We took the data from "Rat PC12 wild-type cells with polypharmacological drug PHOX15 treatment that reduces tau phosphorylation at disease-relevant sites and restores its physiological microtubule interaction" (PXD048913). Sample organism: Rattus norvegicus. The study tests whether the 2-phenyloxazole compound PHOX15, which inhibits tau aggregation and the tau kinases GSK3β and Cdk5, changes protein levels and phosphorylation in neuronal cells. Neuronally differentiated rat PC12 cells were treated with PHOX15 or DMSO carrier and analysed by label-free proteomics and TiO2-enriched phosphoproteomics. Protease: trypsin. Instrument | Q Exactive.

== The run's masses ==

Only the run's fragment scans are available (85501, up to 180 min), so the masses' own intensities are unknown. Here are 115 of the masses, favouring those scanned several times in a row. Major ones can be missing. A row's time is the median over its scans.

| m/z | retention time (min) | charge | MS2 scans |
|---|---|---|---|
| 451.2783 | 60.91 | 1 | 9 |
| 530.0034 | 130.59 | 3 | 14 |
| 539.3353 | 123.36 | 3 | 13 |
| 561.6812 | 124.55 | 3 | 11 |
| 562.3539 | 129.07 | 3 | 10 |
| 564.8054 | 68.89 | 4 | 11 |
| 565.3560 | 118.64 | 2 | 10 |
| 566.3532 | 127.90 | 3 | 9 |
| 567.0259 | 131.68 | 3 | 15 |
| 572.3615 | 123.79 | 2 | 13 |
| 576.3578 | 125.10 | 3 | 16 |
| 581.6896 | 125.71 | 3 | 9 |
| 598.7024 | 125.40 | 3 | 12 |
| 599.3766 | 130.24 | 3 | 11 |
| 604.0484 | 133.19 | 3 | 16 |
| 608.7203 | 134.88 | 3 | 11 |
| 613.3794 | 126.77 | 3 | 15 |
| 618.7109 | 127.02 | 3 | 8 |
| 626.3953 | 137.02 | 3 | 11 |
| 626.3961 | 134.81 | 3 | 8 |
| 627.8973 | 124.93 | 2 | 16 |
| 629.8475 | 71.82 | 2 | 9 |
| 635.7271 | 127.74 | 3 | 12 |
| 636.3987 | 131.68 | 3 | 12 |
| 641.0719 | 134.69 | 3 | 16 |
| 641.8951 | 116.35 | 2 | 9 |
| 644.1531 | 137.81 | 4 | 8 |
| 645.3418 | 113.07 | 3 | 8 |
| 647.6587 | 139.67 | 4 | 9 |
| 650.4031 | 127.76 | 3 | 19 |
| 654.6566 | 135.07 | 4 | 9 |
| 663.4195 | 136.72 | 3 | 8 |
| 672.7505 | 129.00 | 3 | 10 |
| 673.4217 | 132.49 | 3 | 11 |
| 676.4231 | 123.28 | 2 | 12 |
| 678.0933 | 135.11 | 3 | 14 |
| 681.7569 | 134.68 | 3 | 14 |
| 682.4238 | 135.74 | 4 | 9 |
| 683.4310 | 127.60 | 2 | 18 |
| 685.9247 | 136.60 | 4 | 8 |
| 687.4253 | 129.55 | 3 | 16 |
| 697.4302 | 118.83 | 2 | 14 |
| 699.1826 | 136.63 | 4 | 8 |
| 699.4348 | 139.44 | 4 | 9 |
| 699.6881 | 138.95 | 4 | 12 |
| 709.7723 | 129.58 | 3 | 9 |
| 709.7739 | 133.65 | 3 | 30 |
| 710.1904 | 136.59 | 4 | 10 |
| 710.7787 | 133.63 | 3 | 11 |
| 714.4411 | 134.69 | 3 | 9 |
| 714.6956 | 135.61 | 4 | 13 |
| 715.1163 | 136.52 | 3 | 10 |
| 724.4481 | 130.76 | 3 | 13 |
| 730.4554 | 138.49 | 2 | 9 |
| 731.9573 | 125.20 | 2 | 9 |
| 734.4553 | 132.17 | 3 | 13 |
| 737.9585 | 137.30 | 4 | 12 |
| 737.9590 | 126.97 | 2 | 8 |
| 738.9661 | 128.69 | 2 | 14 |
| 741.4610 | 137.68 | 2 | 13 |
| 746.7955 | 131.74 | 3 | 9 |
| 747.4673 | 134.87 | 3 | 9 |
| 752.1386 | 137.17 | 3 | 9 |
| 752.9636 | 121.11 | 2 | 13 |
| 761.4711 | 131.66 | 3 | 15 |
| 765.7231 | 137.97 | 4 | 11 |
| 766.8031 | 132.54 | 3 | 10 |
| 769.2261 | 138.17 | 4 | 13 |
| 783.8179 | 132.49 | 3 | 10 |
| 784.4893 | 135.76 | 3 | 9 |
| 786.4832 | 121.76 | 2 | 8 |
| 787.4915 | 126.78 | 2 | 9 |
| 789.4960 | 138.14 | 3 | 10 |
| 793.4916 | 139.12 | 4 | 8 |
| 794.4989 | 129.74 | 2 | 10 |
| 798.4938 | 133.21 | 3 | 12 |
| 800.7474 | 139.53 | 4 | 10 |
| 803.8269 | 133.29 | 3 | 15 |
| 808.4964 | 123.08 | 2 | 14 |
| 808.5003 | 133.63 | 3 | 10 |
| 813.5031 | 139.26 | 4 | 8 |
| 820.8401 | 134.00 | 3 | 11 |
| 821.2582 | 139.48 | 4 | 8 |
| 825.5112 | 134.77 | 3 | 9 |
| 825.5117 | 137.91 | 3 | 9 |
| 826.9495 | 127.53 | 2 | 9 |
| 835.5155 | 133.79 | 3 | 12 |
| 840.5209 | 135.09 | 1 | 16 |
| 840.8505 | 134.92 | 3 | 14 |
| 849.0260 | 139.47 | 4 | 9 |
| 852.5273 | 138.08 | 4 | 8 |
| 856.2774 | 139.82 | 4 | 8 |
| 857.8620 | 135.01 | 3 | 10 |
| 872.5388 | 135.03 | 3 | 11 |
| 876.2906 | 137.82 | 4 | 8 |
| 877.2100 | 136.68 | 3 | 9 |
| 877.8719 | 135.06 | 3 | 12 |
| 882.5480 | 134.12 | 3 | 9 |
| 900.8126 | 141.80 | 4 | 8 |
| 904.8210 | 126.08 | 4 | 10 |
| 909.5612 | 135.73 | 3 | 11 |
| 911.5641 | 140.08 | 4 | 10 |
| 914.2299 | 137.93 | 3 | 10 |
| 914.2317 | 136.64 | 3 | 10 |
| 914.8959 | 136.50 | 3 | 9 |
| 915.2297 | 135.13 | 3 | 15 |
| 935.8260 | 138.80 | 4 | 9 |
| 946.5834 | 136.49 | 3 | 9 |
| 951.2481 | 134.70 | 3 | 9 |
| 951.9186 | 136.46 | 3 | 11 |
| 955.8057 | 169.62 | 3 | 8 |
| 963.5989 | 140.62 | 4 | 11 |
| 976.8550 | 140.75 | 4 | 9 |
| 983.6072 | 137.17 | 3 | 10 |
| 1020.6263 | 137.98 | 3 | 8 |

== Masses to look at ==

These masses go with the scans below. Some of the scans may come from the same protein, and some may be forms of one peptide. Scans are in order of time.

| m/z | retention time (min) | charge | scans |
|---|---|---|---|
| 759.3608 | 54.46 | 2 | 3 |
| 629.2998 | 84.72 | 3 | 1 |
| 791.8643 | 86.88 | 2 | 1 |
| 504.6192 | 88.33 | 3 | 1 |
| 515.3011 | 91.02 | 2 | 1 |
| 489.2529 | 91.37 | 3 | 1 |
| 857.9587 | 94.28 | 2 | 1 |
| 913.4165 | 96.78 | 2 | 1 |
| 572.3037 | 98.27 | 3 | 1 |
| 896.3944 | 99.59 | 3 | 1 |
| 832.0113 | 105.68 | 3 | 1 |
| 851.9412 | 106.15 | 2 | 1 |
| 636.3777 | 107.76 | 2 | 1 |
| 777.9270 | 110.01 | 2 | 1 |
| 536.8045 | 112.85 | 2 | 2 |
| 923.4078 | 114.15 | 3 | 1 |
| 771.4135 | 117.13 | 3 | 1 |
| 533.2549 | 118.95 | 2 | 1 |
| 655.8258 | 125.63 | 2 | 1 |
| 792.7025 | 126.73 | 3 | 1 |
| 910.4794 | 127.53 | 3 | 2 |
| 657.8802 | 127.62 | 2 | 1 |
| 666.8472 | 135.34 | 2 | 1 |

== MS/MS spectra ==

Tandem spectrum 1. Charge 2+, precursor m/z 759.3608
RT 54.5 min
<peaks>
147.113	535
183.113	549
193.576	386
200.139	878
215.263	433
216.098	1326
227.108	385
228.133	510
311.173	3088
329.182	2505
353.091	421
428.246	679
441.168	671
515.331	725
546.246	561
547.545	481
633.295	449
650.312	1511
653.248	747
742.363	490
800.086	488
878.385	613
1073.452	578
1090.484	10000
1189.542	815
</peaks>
Peak identities: [(147.113, "y1"), (650.312, "y5"), (878.385, "y7"), (1090.484, "y9"), (1189.542, "y10"), (329.182, "b3"), (428.246, "b4"), (633.295, "y5-NH3"), (1073.452, "y9-NH3"), (183.113, "b2-H2O"), (311.173, "b3-H2O"), (200.139, "int(QV-CO)"), (216.098, "int(SQ)"), (228.133, "int(QV)"), (441.168, "int(PDNN)"), (653.248, "int(PDNNPD)")]
First choice: LSQVPDNNPDYQK (highly likely, 90%)
Source protein: Lanosterol synthase (Lss, P48450)

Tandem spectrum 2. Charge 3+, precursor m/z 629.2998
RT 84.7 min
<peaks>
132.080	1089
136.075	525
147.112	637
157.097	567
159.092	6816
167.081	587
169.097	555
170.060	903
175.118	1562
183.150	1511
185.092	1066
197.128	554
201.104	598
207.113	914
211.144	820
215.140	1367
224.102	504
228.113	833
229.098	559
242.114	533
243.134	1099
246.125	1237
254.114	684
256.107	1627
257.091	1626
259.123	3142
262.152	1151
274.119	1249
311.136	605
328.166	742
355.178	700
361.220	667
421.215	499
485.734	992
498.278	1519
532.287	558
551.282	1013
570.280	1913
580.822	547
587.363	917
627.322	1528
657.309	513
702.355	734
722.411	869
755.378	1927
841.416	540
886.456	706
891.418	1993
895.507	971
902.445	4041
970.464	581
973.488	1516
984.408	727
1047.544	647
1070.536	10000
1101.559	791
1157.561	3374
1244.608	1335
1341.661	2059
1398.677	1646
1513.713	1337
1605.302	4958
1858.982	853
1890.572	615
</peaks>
Peak identities: [(175.118, "y1"), (262.152, "y2"), (361.220, "y3"), (498.278, "y4"), (627.322, "y5"), (755.378, "y6"), (902.445, "y7"), (973.488, "y8"), (1070.536, "y9"), (1157.561, "y10"), (1244.608, "y11"), (1341.661, "y12"), (1398.677, "y13"), (1513.713, "y14"), (274.119, "b2"), (570.280, "y10-H2O 2+"), (841.416, "y16-H2O 2+"), (256.107, "b2-H2O"), (355.178, "b3-H2O"), (246.125, "a2"), (157.097, "int(PS-CO)"), (167.081, "int(PS-H2O)"), (169.097, "int(PA)"), (185.092, "int(PS)"), (224.102, "int(GPS-H2O)"), (242.114, "int(GPS)"), (159.092, "W immonium")]
First choice: WSVDGPSSPAFQEHVSR (almost certain, 99%)
Source protein: Lanosterol synthase (Lss, P48450)

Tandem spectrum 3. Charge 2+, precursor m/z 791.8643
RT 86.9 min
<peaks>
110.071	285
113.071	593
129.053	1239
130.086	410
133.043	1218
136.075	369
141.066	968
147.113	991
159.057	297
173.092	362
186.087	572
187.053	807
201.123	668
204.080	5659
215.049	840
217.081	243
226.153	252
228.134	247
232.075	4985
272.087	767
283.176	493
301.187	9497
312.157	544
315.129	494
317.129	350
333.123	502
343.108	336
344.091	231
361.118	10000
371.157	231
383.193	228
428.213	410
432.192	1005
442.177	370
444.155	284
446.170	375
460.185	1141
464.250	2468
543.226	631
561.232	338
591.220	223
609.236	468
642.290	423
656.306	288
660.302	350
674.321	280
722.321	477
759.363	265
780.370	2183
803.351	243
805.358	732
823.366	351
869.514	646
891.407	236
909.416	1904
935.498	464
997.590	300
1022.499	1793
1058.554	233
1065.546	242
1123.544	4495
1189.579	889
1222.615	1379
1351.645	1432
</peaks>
Peak identities: [(147.113, "y1"), (301.187, "y3"), (464.250, "y4"), (780.370, "y7"), (909.416, "y8"), (1022.499, "y9"), (1123.544, "y10"), (1222.615, "y11"), (1351.645, "y12"), (232.075, "b2"), (361.118, "b3"), (460.185, "b4"), (561.232, "b5"), (674.321, "b6"), (130.086, "y1-NH3"), (283.176, "y3-H2O"), (891.407, "y8-H2O"), (343.108, "b3-H2O"), (442.177, "b4-H2O"), (543.226, "b5-H2O"), (656.306, "b6-H2O"), (133.043, "a1"), (204.080, "a2"), (333.123, "a3"), (432.192, "a4"), (186.087, "int(GQ)"), (201.123, "int(VT)"), (315.129, "int(EGQ)"), (317.129, "int(GQM)"), (428.213, "int(LEGQ)"), (446.170, "int(EGQM)"), (136.075, "Y immonium")]
First choice: C(cam)AEVTLEGQMYPGK (almost certain, 99%)
Source protein: LRP chaperone MESD (Mesd, Q5U2R7)

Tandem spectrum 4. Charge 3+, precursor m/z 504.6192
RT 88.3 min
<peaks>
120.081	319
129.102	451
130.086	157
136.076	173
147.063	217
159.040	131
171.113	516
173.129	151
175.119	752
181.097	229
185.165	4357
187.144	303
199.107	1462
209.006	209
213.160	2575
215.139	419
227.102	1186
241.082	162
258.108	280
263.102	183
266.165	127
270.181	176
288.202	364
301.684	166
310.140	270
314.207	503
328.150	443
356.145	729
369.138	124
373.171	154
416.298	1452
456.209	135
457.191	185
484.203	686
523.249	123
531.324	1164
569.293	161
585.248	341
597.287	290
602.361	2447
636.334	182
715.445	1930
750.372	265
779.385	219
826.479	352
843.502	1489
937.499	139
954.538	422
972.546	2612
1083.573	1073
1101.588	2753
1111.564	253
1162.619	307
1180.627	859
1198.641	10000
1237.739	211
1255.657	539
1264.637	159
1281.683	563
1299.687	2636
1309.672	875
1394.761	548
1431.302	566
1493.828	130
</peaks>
Peak identities: [(175.119, "y1"), (288.202, "y2"), (416.298, "y3"), (531.324, "y4"), (266.165, "y4 2+"), (602.361, "y5"), (301.684, "y5 2+"), (715.445, "y6"), (843.502, "y7"), (972.546, "y8"), (1101.588, "y9"), (1198.641, "y10"), (1299.687, "y11"), (213.160, "b2"), (314.207, "b3"), (826.479, "y7-NH3"), (954.538, "y8-H2O"), (1083.573, "y9-H2O"), (1180.627, "y10-H2O"), (1281.683, "y11-H2O"), (1394.761, "y12-H2O"), (779.385, "b7-H2O"), (185.165, "a2"), (171.113, "int(TP-CO)"), (181.097, "int(TP-H2O)"), (187.144, "int(LT-CO)"), (199.107, "int(TP)"), (215.139, "int(LT)"), (227.102, "int(PE)"), (258.108, "int(EQ)"), (310.140, "int(TPE-H2O)"), (328.150, "int(TPE)"), (356.145, "int(PEE)"), (457.191, "int(TPEE)"), (484.203, "int(PEEQ)"), (597.287, "int(PEEQL)")]
First choice: VLTPEEQLADKLR (almost certain, 99%)
Source protein: Eukaryotic translation initiation factor 3 subunit J (Eif3j, A0JPM9)

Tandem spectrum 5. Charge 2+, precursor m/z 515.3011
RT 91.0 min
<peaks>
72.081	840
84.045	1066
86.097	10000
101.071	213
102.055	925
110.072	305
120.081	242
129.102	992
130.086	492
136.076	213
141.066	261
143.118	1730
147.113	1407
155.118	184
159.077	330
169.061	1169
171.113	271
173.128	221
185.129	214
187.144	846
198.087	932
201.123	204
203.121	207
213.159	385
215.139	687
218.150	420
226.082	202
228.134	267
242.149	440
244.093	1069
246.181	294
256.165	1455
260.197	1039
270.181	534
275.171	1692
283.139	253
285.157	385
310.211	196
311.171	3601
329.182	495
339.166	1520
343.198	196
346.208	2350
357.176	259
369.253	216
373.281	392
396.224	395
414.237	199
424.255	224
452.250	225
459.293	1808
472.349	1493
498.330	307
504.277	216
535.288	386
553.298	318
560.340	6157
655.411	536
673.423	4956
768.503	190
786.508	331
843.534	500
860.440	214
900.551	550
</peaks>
Peak identities: [(147.113, "y1"), (218.150, "y2"), (275.171, "y3"), (346.208, "y4"), (459.293, "y5"), (560.340, "y6"), (673.423, "y7"), (786.508, "y8"), (843.534, "y9"), (900.551, "y10"), (244.093, "b3"), (357.176, "b4"), (129.102, "y1-H2O"), (130.086, "y1-NH3"), (201.123, "y2-NH3"), (329.182, "y4-NH3"), (655.411, "y7-H2O"), (768.503, "y8-H2O"), (169.061, "b2-H2O"), (226.082, "b3-H2O"), (339.166, "b4-H2O"), (452.250, "b5-H2O"), (553.298, "b6-H2O"), (102.055, "a1"), (159.077, "a2"), (143.118, "int(GL-CO)"), (171.113, "int(GL)"), (185.129, "int(LA)"), (187.144, "int(LT-CO)"), (215.139, "int(LT)"), (228.134, "int(GGL)"), (242.149, "int(LAG)"), (343.198, "int(TLAG)"), (84.045, "E-H2O immonium"), (86.097, "L/I immonium")]
First choice: EGGLLTLAGAK (almost certain, 99%)
Source protein: Dihydropteridine reductase (Qdpr, P11348)

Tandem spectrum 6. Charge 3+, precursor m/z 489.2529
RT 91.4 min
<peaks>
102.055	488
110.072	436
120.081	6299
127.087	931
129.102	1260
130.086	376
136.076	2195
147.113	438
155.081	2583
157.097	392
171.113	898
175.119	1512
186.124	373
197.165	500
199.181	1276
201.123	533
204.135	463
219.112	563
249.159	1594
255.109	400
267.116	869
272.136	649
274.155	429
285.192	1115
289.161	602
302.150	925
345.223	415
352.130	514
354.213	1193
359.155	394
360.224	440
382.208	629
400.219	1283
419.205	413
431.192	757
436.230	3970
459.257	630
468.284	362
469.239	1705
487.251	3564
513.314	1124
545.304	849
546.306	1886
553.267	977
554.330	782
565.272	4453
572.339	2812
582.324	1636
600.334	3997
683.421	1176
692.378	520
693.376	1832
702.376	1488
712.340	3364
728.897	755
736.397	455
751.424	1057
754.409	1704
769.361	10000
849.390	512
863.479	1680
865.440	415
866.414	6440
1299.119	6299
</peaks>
Peak identities: [(175.119, "y1"), (289.161, "y2"), (436.230, "y3"), (565.272, "y4"), (712.340, "y5"), (769.361, "y6"), (866.414, "y7"), (186.124, "b2"), (285.192, "b3"), (400.219, "b4"), (487.251, "b5"), (600.334, "b6"), (754.409, "b8"), (272.136, "y2-NH3"), (419.205, "y3-NH3"), (849.390, "y7-NH3"), (382.208, "b4-H2O"), (469.239, "b5-H2O"), (582.324, "b6-H2O"), (736.397, "b8-H2O"), (459.257, "a5"), (572.339, "a6"), (127.087, "int(PG-CO)"), (129.102, "int(GV-CO)"), (155.081, "int(PG)"), (157.097, "int(GV)"), (201.123, "int(SI)"), (302.150, "int(PGF)"), (359.155, "int(GVDS)"), (431.192, "int(PGFE)"), (102.055, "E immonium"), (120.081, "F immonium")]
First choice: KGVDSIPGFEFNR (almost certain, 99%)
Source protein: Aminopeptidase B (Rnpep, O09175)

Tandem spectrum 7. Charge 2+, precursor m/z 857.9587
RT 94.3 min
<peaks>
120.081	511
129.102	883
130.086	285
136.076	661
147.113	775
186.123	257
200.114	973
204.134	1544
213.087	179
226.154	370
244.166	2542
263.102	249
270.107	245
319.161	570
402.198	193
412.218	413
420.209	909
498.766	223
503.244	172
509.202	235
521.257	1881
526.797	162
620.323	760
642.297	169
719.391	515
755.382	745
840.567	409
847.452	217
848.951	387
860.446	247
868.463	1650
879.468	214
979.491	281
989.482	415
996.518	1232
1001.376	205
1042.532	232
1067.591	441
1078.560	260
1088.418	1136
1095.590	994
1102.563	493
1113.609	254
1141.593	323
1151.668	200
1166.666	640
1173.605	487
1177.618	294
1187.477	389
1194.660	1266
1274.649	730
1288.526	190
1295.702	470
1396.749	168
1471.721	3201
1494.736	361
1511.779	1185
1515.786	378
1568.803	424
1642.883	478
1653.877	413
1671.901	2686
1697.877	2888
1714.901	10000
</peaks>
Peak identities: [(147.113, "y1"), (204.134, "y2"), (319.161, "y3"), (420.209, "y4"), (521.257, "y5"), (620.323, "y6"), (719.391, "y7"), (847.452, "y8"), (1515.786, "y15"), (200.114, "b1"), (642.297, "b6"), (755.382, "b7"), (868.463, "b8"), (996.518, "b9"), (498.766, "b9 2+"), (1095.590, "b10"), (1194.660, "b11"), (1295.702, "b12"), (1396.749, "b13"), (1511.779, "b14"), (1568.803, "b15"), (129.102, "y1-H2O"), (130.086, "y1-NH3"), (186.123, "y2-H2O"), (402.198, "y4-H2O"), (503.244, "y5-H2O"), (979.491, "b9-NH3"), (1078.560, "b10-NH3"), (1067.591, "a10"), (1166.666, "a11"), (848.951, "prec-H2O 2+"), (1714.901, "prec")]
First choice: (carb)-RPNSGSLIQVVTTDGK (more likely than not, 70%)
Source protein: Dihydropteridine reductase (Qdpr, P11348), if the peptide is right

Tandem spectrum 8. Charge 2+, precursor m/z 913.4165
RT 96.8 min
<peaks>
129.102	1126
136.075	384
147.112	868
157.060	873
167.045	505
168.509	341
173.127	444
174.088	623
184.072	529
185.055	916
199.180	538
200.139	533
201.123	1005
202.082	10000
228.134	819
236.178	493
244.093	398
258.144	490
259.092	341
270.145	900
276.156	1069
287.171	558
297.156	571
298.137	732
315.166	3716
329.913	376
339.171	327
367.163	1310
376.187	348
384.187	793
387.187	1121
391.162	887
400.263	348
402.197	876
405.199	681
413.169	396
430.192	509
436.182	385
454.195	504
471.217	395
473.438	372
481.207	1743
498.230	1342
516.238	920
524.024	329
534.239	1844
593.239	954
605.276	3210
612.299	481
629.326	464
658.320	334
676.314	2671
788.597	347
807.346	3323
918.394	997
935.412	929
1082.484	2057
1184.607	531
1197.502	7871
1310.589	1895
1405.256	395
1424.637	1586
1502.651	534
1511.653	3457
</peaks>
Peak identities: [(147.112, "y1"), (276.156, "y2"), (405.199, "y3"), (534.239, "y4"), (605.276, "y5"), (676.314, "y6"), (807.346, "y7"), (935.412, "y8"), (1082.484, "y9"), (1197.502, "y10"), (1310.589, "y11"), (1424.637, "y12"), (1511.653, "y13"), (202.082, "b2"), (315.166, "b3"), (402.197, "b4"), (516.238, "b5"), (629.326, "b6"), (129.102, "y1-H2O"), (258.144, "y2-H2O"), (387.187, "y3-H2O"), (918.394, "y8-NH3"), (184.072, "b2-H2O"), (185.055, "b2-NH3"), (297.156, "b3-H2O"), (298.137, "b3-NH3"), (384.187, "b4-H2O"), (498.230, "b5-H2O"), (612.299, "b6-NH3"), (174.088, "a2"), (287.171, "a3"), (173.127, "int(LS-CO)"), (200.139, "int(NL-CO)"), (201.123, "int(LS)"), (228.134, "int(NL)"), (259.092, "int(EE)"), (376.187, "int(IDF)"), (391.162, "int(DFQ)"), (430.192, "int(SNID)")]
First choice: SNLSNIDFQMAAEEEK (almost certain, 99%)
Source protein: Adenylosuccinate lyase (Adsl, A6HSY1)

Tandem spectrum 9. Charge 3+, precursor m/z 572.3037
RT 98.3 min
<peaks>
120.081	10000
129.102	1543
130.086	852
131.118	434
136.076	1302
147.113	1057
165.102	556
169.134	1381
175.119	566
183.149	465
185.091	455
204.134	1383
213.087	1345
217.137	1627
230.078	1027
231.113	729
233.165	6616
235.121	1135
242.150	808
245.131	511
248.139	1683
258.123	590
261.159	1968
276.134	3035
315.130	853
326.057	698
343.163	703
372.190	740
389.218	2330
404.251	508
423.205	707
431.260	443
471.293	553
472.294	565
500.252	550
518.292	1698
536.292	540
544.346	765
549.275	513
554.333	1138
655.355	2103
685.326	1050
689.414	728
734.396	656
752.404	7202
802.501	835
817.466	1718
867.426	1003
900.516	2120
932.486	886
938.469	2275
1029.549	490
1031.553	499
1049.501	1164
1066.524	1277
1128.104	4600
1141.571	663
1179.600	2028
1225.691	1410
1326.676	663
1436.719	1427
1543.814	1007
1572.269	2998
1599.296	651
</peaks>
Peak identities: [(147.113, "y1"), (204.134, "y2"), (404.251, "y4"), (518.292, "y5"), (655.355, "y6"), (752.404, "y7"), (867.426, "y8"), (938.469, "y9"), (1066.524, "y10"), (1179.600, "y11"), (1326.676, "y12"), (261.159, "b2"), (389.218, "b3"), (536.292, "b4"), (129.102, "y1-H2O"), (130.086, "y1-NH3"), (734.396, "y7-H2O"), (1049.501, "y10-NH3"), (1436.719, "y13-H2O"), (372.190, "b3-NH3"), (233.165, "a2"), (185.091, "int(DP-CO)"), (213.087, "int(DP)"), (235.121, "int(PH)"), (242.150, "int(LQ)"), (248.139, "int(FQ-CO)"), (276.134, "int(FQ)"), (315.130, "int(QAD)"), (423.205, "int(FQF)"), (549.275, "int(PHNSL)"), (120.081, "F immonium")]
First choice: LFQFLQADPHNSLGK (almost certain, 99%)
Source protein: Enhancer of mRNA-decapping protein 4 (Edc4, Q3ZAV8)

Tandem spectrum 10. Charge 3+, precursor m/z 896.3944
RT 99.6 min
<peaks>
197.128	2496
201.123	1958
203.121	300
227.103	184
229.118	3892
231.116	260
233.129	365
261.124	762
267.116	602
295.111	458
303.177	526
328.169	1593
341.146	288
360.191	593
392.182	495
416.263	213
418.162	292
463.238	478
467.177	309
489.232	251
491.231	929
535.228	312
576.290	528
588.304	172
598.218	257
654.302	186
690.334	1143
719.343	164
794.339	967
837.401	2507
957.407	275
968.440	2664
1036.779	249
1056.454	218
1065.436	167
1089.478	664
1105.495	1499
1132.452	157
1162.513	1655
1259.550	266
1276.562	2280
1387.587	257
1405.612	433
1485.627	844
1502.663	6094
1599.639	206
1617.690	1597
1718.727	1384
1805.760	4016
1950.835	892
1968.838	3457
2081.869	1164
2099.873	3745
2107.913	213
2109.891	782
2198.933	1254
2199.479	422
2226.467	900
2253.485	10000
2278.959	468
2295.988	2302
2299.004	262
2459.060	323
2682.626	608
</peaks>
Peak identities: [(303.177, "y2"), (416.263, "y3"), (576.290, "y4"), (690.334, "y5"), (837.401, "y6"), (968.440, "y7"), (1105.495, "y8"), (1162.513, "y9"), (1276.562, "y10"), (1405.612, "y11"), (1502.663, "y12"), (1617.690, "y13"), (1718.727, "y14"), (1805.760, "y15"), (1968.838, "y16"), (2099.873, "y17"), (2198.933, "y18"), (2295.988, "y19"), (2459.060, "y20"), (229.118, "b2"), (392.182, "b3"), (489.232, "b4"), (588.304, "b5"), (719.343, "b6"), (1056.454, "b18 2+"), (1259.550, "y10-NH3"), (1387.587, "y11-H2O"), (1485.627, "y12-NH3"), (1950.835, "y16-H2O"), (2081.869, "y17-H2O"), (2278.959, "y19-NH3"), (201.123, "a2"), (197.128, "int(PV)"), (203.121, "int(VM-CO)"), (227.103, "int(PE)"), (231.116, "int(VM)"), (233.129, "int(YP-CO)"), (261.124, "int(YP)"), (267.116, "int(MY-CO)"), (295.111, "int(MY)"), (328.169, "int(PVM)"), (341.146, "int(PEN)"), (360.191, "int(YPV)"), (467.177, "int(YSTD)"), (491.231, "int(YPVM)"), (535.228, "int(PENGH)")]
First choice: VEYPVMYSTDPENGHMFNC(cam)IQR (almost certain, 99%)
Source protein: Microsomal glutathione S-transferase 3 (Mgst3, D4ADS4)

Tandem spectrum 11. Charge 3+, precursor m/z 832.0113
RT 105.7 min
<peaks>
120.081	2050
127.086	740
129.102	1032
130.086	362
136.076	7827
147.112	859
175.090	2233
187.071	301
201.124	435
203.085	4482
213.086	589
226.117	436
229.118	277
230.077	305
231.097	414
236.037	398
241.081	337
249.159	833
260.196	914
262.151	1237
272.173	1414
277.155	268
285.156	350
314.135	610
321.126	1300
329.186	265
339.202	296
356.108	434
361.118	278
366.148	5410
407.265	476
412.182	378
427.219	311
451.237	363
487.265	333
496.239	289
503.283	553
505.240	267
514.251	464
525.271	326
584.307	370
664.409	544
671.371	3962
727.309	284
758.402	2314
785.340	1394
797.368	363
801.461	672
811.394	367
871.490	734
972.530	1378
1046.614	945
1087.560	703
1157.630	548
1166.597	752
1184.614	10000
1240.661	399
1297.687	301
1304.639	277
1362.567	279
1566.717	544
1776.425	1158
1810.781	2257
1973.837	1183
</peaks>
Peak identities: [(262.151, "y2"), (505.240, "y4"), (727.309, "y12 2+"), (1566.717, "y13"), (1810.781, "y15"), (1973.837, "y16"), (241.081, "b2-H2O"), (356.108, "b3-H2O"), (231.097, "a2"), (120.081, "F immonium"), (136.076, "Y immonium")]
First choice: EEDFYEDLDRFEENGTQDSR (highly likely, 90%)
Source protein: Guanylate cyclase soluble subunit beta-1 (Gucy1b1, P20595)
Likely interfering peptide: AMYLPDTLSPADQLK (2+), giving y1 147.112, b2 203.085, y2 260.196, b3 366.148, y4 503.283, y6 671.371, y7 758.402, y8 871.490, y9 972.530, y10 1087.560, y11 1184.614

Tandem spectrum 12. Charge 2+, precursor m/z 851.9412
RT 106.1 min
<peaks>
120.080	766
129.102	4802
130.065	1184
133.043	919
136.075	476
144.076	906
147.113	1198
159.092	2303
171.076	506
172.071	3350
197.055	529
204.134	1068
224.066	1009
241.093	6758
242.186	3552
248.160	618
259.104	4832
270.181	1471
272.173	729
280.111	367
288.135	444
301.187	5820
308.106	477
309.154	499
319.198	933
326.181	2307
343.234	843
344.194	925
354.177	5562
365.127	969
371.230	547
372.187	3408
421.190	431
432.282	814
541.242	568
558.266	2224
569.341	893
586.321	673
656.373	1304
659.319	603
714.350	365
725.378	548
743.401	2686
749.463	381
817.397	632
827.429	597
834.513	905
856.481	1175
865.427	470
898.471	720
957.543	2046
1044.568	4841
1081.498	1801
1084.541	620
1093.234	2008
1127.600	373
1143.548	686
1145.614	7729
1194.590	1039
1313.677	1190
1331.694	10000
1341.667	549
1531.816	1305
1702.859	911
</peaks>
Peak identities: [(147.113, "y1"), (248.160, "y2"), (319.198, "y3"), (432.282, "y4"), (569.341, "y5"), (656.373, "y6"), (743.401, "y7"), (856.481, "y8"), (957.543, "y9"), (1044.568, "y10"), (1145.614, "y11"), (1331.694, "y12"), (1531.816, "y14"), (172.071, "b1"), (259.104, "b2"), (372.187, "b3"), (558.266, "b4"), (659.319, "b5"), (129.102, "y1-H2O"), (301.187, "y3-H2O"), (1127.600, "y11-H2O"), (1313.677, "y12-H2O"), (241.093, "b2-H2O"), (354.177, "b3-H2O"), (541.242, "b4-NH3"), (144.076, "a1"), (344.194, "a3"), (288.135, "int(WT)"), (159.092, "W immonium")]
First choice: (carb)-QSIWTSTISSHLATK (highly likely, 90%)
Source protein: Dihydropteridine reductase (Qdpr, P11348)

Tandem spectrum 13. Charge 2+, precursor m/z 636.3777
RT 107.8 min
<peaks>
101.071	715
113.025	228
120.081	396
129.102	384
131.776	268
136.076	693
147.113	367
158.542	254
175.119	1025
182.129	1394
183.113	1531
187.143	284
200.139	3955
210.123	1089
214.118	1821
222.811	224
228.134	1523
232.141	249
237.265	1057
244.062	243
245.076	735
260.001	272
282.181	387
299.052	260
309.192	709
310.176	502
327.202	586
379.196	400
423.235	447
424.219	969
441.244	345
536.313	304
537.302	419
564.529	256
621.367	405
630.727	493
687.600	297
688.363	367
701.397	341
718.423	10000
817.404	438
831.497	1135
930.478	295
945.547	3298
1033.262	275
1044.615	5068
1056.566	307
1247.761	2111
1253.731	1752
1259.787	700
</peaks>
Peak identities: [(175.119, "y1"), (621.367, "y5"), (718.423, "y6"), (831.497, "y7"), (945.547, "y8"), (1044.615, "y9"), (228.134, "b2"), (327.202, "b3"), (441.244, "b4"), (701.397, "y6-NH3"), (210.123, "b2-H2O"), (309.192, "b3-H2O"), (310.176, "b3-NH3"), (423.235, "b4-H2O"), (424.219, "b4-NH3"), (536.313, "b5-H2O"), (537.302, "b5-NH3"), (101.071, "a1"), (200.139, "a2"), (214.118, "int(VN)"), (120.081, "F immonium")]
First choice: QVVNIPSFIVR (almost certain, 99%)
Source protein: Small ribosomal subunit protein uS4 (Rps9, P29314)

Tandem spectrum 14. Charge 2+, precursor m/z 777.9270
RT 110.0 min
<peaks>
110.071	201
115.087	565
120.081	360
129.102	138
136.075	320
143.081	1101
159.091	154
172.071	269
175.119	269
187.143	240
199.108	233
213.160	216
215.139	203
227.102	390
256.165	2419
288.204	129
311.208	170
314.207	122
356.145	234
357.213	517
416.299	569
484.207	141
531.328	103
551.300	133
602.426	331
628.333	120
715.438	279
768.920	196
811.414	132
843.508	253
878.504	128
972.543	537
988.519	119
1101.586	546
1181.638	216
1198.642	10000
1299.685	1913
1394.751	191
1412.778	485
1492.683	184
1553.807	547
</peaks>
Relative to scan 4, the neutral mass is about 43.00 Da heavier. Recurring here: scan 4's y3, y4, y6, y7, y8, y9, y10 and y11. Moved by the same mass: that scan's b2 to 256.165, b3 to 357.213.
Peak identities: [(175.119, "y1"), (288.204, "y2"), (416.299, "y3"), (531.328, "y4"), (715.438, "y6"), (843.508, "y7"), (972.543, "y8"), (1101.586, "y9"), (551.300, "y9 2+"), (1198.642, "y10"), (1299.685, "y11"), (1412.778, "y12"), (143.081, "b1"), (256.165, "b2"), (357.213, "b3"), (1181.638, "y10-NH3"), (1394.751, "y12-H2O"), (115.087, "a1"), (768.920, "prec-H2O 2+"), (187.143, "int(LT-CO)"), (199.108, "int(TP)"), (215.139, "int(LT)"), (227.102, "int(PE)"), (356.145, "int(PEE)"), (484.207, "int(PEEQ)")]
First choice: (carb)-VLTPEEQLADKLR (highly likely, 85%)
Source protein: Eukaryotic translation initiation factor 3 subunit J (Eif3j, A0JPM9)

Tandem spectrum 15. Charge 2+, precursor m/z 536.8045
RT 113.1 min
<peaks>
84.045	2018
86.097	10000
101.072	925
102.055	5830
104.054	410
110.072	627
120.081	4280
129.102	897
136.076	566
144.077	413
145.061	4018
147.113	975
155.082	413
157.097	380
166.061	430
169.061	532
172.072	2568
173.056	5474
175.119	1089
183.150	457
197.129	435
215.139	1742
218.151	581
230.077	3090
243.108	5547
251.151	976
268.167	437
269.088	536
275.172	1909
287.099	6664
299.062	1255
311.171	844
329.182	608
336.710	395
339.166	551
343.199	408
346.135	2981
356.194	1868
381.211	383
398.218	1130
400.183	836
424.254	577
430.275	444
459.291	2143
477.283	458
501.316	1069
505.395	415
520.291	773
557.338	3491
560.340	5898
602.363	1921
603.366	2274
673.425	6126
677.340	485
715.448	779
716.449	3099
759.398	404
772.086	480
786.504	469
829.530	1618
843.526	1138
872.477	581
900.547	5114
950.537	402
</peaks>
Relative to scan 5, this peptide measures about 43.01 Da heavier. Recurring here: that scan's y2, y3, y5, y6, y7, y8, y9 and y10. Moved by the same mass: scan 5's b3 to 287.099, b4 to 400.183.
Peak identities: [(147.113, "y1"), (218.151, "y2"), (275.172, "y3"), (459.291, "y5"), (560.340, "y6"), (673.425, "y7"), (786.504, "y8"), (843.526, "y9"), (900.547, "y10"), (173.056, "b1"), (230.077, "b2"), (287.099, "b3"), (400.183, "b4"), (129.102, "y1-H2O"), (329.182, "y4-NH3"), (269.088, "b3-H2O"), (145.061, "a1"), (197.129, "int(LT-H2O)"), (215.139, "int(LT)"), (343.199, "int(TLAG)"), (84.045, "E-H2O immonium"), (86.097, "L/I immonium"), (102.055, "E immonium")]
First choice: (carb)-EGGLLTLAGAK (highly likely, 90%)
Source protein: Dihydropteridine reductase (Qdpr, P11348)

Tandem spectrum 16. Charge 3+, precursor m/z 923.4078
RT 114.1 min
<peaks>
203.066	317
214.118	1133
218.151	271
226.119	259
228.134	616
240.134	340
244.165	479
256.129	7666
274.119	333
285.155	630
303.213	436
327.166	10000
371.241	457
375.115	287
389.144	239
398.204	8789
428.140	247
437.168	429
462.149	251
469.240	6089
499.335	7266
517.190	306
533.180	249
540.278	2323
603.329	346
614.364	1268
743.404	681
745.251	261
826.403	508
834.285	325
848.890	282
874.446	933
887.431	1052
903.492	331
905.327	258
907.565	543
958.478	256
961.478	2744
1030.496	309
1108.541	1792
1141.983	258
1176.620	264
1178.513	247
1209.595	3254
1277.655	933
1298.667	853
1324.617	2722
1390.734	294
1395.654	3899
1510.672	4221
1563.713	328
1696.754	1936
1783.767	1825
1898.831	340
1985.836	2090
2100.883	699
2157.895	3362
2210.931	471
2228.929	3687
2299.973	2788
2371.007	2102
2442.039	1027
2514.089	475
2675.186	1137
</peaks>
Peak identities: [(303.213, "y2"), (499.335, "y4"), (614.364, "y5"), (743.404, "y6"), (874.446, "y7"), (961.478, "y8"), (1108.541, "y9"), (1209.595, "y10"), (1324.617, "y11"), (1395.654, "y12"), (1510.672, "y13"), (1696.754, "y14"), (848.890, "y14 2+"), (1898.831, "y16"), (1985.836, "y17"), (2100.883, "y18"), (2157.895, "y19"), (2228.929, "y20"), (2299.973, "y21"), (2371.007, "y22"), (2442.039, "y23"), (256.129, "b3"), (327.166, "b4"), (398.204, "b5"), (469.240, "b6"), (540.278, "b7"), (2210.931, "y20-H2O"), (1141.983, "y21-NH3 2+"), (228.134, "a3"), (203.066, "int(DS)"), (214.118, "int(AAA)"), (274.119, "int(SW)"), (285.155, "int(AAAA)"), (375.115, "int(GDSD)"), (389.144, "int(DSW)")]
First choice: (ac)-AAAAAAAAGDSDSWDADTFSMEDPVRK (almost certain, 99%)
Source protein: Eukaryotic translation initiation factor 3 subunit J (Eif3j, A0JPM9)

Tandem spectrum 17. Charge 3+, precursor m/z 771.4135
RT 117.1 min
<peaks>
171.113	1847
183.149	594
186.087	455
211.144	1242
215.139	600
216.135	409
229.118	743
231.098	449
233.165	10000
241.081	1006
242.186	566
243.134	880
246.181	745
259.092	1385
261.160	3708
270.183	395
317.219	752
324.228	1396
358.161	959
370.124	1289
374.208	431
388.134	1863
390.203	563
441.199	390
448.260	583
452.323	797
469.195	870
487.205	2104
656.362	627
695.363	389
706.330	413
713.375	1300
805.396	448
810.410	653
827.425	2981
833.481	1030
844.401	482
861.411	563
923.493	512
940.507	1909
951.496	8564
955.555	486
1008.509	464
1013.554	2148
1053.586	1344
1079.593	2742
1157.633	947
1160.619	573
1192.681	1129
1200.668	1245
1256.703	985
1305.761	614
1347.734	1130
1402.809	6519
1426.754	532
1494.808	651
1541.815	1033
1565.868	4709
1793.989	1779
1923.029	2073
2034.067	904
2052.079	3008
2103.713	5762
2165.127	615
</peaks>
Peak identities: [(246.181, "y2"), (317.219, "y3"), (448.260, "y4"), (951.496, "y9"), (1079.593, "y10"), (1192.681, "y11"), (1305.761, "y12"), (1402.809, "y13"), (1565.868, "y14"), (1793.989, "y16"), (1923.029, "y17"), (2052.079, "y18"), (261.160, "b2"), (390.203, "b3"), (2034.067, "y18-H2O"), (233.165, "a2"), (171.113, "int(AV)"), (183.149, "int(PL-CO)"), (211.144, "int(PL)"), (215.139, "int(LE-CO)"), (229.118, "int(EV)"), (231.098, "int(EE-CO)"), (241.081, "int(EE-H2O)"), (242.186, "int(LK)"), (243.134, "int(LE)"), (259.092, "int(EE)"), (324.228, "int(PLL)"), (358.161, "int(EEV)"), (370.124, "int(EEE-H2O)"), (374.208, "int(YPL)"), (388.134, "int(EEE)"), (452.323, "int(PLLK)"), (487.205, "int(EEEV)")]
First choice: FLEEEVYPLLKPYGSVMAVK (almost certain, 99%)
Source protein: Adenylosuccinate lyase (Adsl, A6HSY1)

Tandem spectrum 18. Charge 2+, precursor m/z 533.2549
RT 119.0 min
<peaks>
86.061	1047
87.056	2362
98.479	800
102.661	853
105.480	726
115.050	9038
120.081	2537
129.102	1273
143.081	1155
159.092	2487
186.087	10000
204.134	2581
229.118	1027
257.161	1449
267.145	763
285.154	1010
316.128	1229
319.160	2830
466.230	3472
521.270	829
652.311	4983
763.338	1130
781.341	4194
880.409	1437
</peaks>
Peak identities: [(204.134, "y2"), (319.160, "y3"), (466.230, "y4"), (652.311, "y5"), (781.341, "y6"), (880.409, "y7"), (115.050, "b1"), (186.087, "b2"), (285.154, "b3"), (129.102, "y1-H2O"), (763.338, "y6-H2O"), (267.145, "b3-H2O"), (87.056, "a1"), (257.161, "a3"), (229.118, "int(VE)"), (316.128, "int(EW)"), (120.081, "F immonium"), (159.092, "W immonium")]
First choice: (carb)-AAVEWFDGK (highly likely, 85%)
Source protein: EWS RNA-binding protein 1 (Ewsr1, A0A140UHY3)

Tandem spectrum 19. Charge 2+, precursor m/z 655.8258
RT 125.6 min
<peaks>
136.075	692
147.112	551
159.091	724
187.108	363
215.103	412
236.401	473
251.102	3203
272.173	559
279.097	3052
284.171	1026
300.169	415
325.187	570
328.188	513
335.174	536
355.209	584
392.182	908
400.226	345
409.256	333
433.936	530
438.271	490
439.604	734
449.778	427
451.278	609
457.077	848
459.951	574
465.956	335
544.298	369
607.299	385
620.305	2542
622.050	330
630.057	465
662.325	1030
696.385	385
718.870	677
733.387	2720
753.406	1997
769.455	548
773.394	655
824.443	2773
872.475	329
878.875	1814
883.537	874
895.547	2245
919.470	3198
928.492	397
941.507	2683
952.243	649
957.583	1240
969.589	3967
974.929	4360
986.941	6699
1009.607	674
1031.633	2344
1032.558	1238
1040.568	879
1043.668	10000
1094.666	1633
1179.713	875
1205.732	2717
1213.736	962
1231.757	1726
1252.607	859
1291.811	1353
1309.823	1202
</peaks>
Peak identities: [(147.112, "y1"), (335.174, "y3"), (620.305, "y6"), (733.387, "y7"), (919.470, "y8"), (1032.558, "y9"), (279.097, "b2"), (392.182, "b3"), (251.102, "a2"), (136.075, "Y immonium"), (159.091, "W immonium")]
First choice: DYLWLGLDGMK (almost certain, 99%)
Source protein: Lanosterol synthase (Lss, P48450)
Likely interfering peptide: IPNIFAIGDVVAGPMLAHK (3+), giving y2 284.171, b3 325.187, y3 355.209, b4 438.271, y6 696.385, y7 753.406, b7 769.455, y8 824.443, b9 941.507

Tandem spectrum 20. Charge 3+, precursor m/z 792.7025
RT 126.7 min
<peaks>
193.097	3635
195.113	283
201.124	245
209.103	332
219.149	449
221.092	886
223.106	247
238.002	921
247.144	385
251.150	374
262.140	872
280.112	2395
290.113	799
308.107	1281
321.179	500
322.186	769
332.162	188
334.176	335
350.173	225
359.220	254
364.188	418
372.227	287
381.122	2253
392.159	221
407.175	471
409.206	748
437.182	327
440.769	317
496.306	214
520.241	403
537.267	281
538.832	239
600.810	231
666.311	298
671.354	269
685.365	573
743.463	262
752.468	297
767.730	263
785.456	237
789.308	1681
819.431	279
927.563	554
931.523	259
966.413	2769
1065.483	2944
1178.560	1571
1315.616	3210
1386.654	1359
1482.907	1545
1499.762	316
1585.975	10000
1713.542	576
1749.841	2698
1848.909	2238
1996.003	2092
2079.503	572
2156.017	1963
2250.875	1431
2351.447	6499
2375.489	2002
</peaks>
Peak identities: [(262.140, "y2"), (409.206, "y3"), (537.267, "y4"), (666.311, "y5"), (966.413, "y8"), (1065.483, "y9"), (1178.560, "y10"), (1315.616, "y11"), (1386.654, "y12"), (1499.762, "y13"), (1749.841, "y15"), (1848.909, "y16"), (1996.003, "y17"), (2156.017, "y18"), (221.092, "b2"), (381.122, "b3"), (520.241, "y4-NH3"), (193.097, "a2"), (209.103, "int(AH)"), (219.149, "int(FV-CO)"), (247.144, "int(FV)"), (251.150, "int(HL)"), (280.112, "int(C(cam)F-CO)"), (308.107, "int(C(cam)F)"), (322.186, "int(LAH)"), (332.162, "int(VSY-H2O)"), (334.176, "int(FVS)"), (350.173, "int(VSY)"), (364.188, "int(SYL)"), (407.175, "int(C(cam)FV)")]
First choice: GYC(cam)FVSYLAHLVGDQEQFDK (almost certain, 99%)
Source protein: Aminopeptidase B (Rnpep, O09175)

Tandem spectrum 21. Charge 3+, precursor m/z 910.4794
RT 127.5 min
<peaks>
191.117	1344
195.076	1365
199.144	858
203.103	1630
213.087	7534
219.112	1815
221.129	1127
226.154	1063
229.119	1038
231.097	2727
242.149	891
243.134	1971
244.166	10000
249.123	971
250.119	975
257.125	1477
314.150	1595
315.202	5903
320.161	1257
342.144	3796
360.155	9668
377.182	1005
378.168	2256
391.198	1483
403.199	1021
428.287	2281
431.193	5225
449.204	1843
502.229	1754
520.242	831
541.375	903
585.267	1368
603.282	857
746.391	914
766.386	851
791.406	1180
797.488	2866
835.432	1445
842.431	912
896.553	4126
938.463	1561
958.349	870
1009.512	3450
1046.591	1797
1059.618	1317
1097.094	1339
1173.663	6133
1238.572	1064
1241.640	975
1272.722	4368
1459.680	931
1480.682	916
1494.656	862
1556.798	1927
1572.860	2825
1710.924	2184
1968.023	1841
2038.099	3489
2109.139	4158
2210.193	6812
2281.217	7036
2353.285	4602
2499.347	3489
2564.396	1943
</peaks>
Peak identities: [(244.166, "y2"), (315.202, "y3"), (428.287, "y4"), (541.375, "y5"), (797.488, "y7"), (896.553, "y8"), (1059.618, "y9"), (1173.663, "y10"), (1272.722, "y11"), (1572.860, "y14"), (2038.099, "y18"), (2109.139, "y19"), (2210.193, "y20"), (2281.217, "y21"), (2499.347, "y23"), (231.097, "b2"), (378.168, "b3"), (449.204, "b4"), (520.242, "b5"), (1556.798, "b15"), (226.154, "y2-H2O"), (1097.094, "y20-NH3 2+"), (1241.640, "y23-NH3 2+"), (213.087, "b2-H2O"), (360.155, "b3-H2O"), (431.193, "b4-H2O"), (502.229, "b5-H2O"), (603.282, "b6-H2O"), (203.103, "a2"), (191.117, "int(FA-CO)"), (199.144, "int(VV)"), (219.112, "int(FA)"), (221.129, "int(TF-CO)"), (242.149, "int(QL)"), (249.123, "int(TF)"), (257.125, "int(QQ)"), (320.161, "int(TFA)"), (377.182, "int(VNY)"), (391.198, "int(YVQ)")]
First choice: ETFAATASQLHSNVVNYVQQILAPK (almost certain, 99%)
Source protein: a variant or close relative of Aminopeptidase B (Rnpep, O09175)

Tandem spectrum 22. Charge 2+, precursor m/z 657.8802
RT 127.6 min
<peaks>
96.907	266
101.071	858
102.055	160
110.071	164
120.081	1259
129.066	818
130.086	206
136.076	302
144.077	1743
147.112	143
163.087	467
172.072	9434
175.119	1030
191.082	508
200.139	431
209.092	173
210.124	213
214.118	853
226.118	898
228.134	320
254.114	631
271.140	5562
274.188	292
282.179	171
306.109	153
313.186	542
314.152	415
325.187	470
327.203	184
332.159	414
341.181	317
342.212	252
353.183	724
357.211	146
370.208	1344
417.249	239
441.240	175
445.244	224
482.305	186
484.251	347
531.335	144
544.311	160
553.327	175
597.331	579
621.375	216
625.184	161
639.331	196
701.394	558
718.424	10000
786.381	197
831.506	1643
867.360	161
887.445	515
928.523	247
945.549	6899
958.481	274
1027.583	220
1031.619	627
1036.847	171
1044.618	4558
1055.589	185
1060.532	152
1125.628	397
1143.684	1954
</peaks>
Against scan 13, the neutral mass is about 43.00 Da heavier. Recurring here: that scan's y1, y5, y6, y7, y8 and y9. Shifted by that mass: that scan's b2 to 271.140, b3 to 370.208, b4 to 484.251.
Peak identities: [(175.119, "y1"), (274.188, "y2"), (621.375, "y5"), (718.424, "y6"), (831.506, "y7"), (945.549, "y8"), (1044.618, "y9"), (1143.684, "y10"), (172.072, "b1"), (271.140, "b2"), (370.208, "b3"), (484.251, "b4"), (597.331, "b5"), (701.394, "y6-NH3"), (928.523, "y8-NH3"), (1027.583, "y9-NH3"), (254.114, "b2-NH3"), (353.183, "b3-NH3"), (144.077, "a1"), (342.212, "a3"), (200.139, "int(NI-CO)"), (214.118, "int(VN)"), (228.134, "int(NI)"), (313.186, "int(VVN)"), (314.152, "int(PSF-H2O)"), (325.187, "int(NIP)"), (327.203, "int(VNI)"), (332.159, "int(PSF)"), (445.244, "int(IPSF)"), (544.311, "int(PSFIV)"), (101.071, "Q immonium"), (120.081, "F immonium")]
First choice: (carb)-QVVNIPSFIVR (highly likely, 90%)
Source protein: Small ribosomal subunit protein uS4 (Rps9, P29314)

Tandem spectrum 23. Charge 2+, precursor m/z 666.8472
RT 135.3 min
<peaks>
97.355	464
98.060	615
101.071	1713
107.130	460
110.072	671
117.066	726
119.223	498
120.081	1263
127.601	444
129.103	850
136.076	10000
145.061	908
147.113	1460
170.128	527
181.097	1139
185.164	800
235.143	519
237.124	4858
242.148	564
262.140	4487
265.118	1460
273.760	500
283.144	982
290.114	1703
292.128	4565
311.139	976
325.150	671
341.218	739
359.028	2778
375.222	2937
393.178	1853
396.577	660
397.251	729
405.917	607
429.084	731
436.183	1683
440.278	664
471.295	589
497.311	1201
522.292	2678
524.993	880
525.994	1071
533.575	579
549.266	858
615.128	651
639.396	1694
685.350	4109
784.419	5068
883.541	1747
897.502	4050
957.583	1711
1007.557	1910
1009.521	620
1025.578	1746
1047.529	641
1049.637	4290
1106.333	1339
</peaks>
Peak identities: [(147.113, "y1"), (262.140, "y2"), (375.222, "y3"), (522.292, "y4"), (685.350, "y5"), (784.419, "y6"), (897.502, "y7"), (1025.578, "y8"), (145.061, "b1"), (436.183, "b3"), (549.266, "b4"), (129.103, "y1-H2O"), (1007.557, "y8-H2O"), (290.114, "b2-H2O"), (117.066, "a1"), (242.148, "int(QL)"), (283.144, "int(YF-CO)"), (292.128, "int(YQ)"), (311.139, "int(YF)"), (341.218, "int(QLV)"), (101.071, "Q immonium"), (120.081, "F immonium"), (136.076, "Y immonium")]
First choice: (carb)-TYQLVYFLDK (highly likely, 90%)
Source protein: Aminopeptidase B (Rnpep, O09175)

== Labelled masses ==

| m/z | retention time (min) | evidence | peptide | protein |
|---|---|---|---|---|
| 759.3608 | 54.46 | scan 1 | LSQVPDNNPDYQK | Lss |
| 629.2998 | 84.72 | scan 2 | WSVDGPSSPAFQEHVSR | Lss |
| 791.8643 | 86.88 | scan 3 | C(cam)AEVTLEGQMYPGK | Mesd |
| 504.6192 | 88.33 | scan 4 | VLTPEEQLADKLR | Eif3j |
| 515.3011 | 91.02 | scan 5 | EGGLLTLAGAK | Qdpr |
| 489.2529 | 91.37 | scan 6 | KGVDSIPGFEFNR | Rnpep |
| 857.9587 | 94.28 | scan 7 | (carb)-RPNSGSLIQVVTTDGK (uncertain) | Qdpr, if the peptide is right |
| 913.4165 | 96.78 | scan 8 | SNLSNIDFQMAAEEEK | Adsl |
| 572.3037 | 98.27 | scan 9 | LFQFLQADPHNSLGK | Edc4 |
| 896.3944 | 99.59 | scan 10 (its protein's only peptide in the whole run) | VEYPVMYSTDPENGHMFNC(cam)IQR | Mgst3 (rests on one peptide) |
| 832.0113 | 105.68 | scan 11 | EEDFYEDLDRFEENGTQDSR | Gucy1b1 |
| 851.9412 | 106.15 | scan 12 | (carb)-QSIWTSTISSHLATK | Qdpr |
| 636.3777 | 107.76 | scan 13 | QVVNIPSFIVR | Rps9 |
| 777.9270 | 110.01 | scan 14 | (carb)-VLTPEEQLADKLR | Eif3j |
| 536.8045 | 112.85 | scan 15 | (carb)-EGGLLTLAGAK | Qdpr |
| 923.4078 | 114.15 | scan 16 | (ac)-AAAAAAAAGDSDSWDADTFSMEDPVRK | Eif3j |
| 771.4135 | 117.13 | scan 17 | FLEEEVYPLLKPYGSVMAVK | Adsl |
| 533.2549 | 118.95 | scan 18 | (carb)-AAVEWFDGK | Ewsr1 |
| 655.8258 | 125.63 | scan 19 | DYLWLGLDGMK | Lss |
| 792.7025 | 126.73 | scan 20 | GYC(cam)FVSYLAHLVGDQEQFDK | Rnpep |
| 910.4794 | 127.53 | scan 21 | ETFAATASQLHSNVVNYVQQILAPK | a variant or close relative of Rnpep |
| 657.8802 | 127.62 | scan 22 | (carb)-QVVNIPSFIVR | Rps9 |
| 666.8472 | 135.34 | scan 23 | (carb)-TYQLVYFLDK | Rnpep |

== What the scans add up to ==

- Scans 1, 2 and 19: 3 peptides of Lanosterol synthase (Lss, P48450). These scans cover residues 349-365, 368-378 and 421-433 of its 733 residues.
- Scans 4, 14 and 16: 2 peptides of Eukaryotic translation initiation factor 3 subunit J (Eif3j, A0JPM9). These scans cover residues 2-28 and 108-120 of its 259 residues.
- Scans 5, 12 and 15: 2 peptides of Dihydropteridine reductase (Qdpr, P11348). These scans cover residues 107-121 and 125-135 of its 241 residues. Scan 7 may belong here too.
- Scans 6, 20, 21 and 23: 4 peptides of Aminopeptidase B (Rnpep, O09175) or of its close relatives.
- Scans 8 and 17: 2 peptides of Adenylosuccinate lyase (Adsl, A6HSY1). These scans cover residues 67-82 and 460-479 of its 484 residues.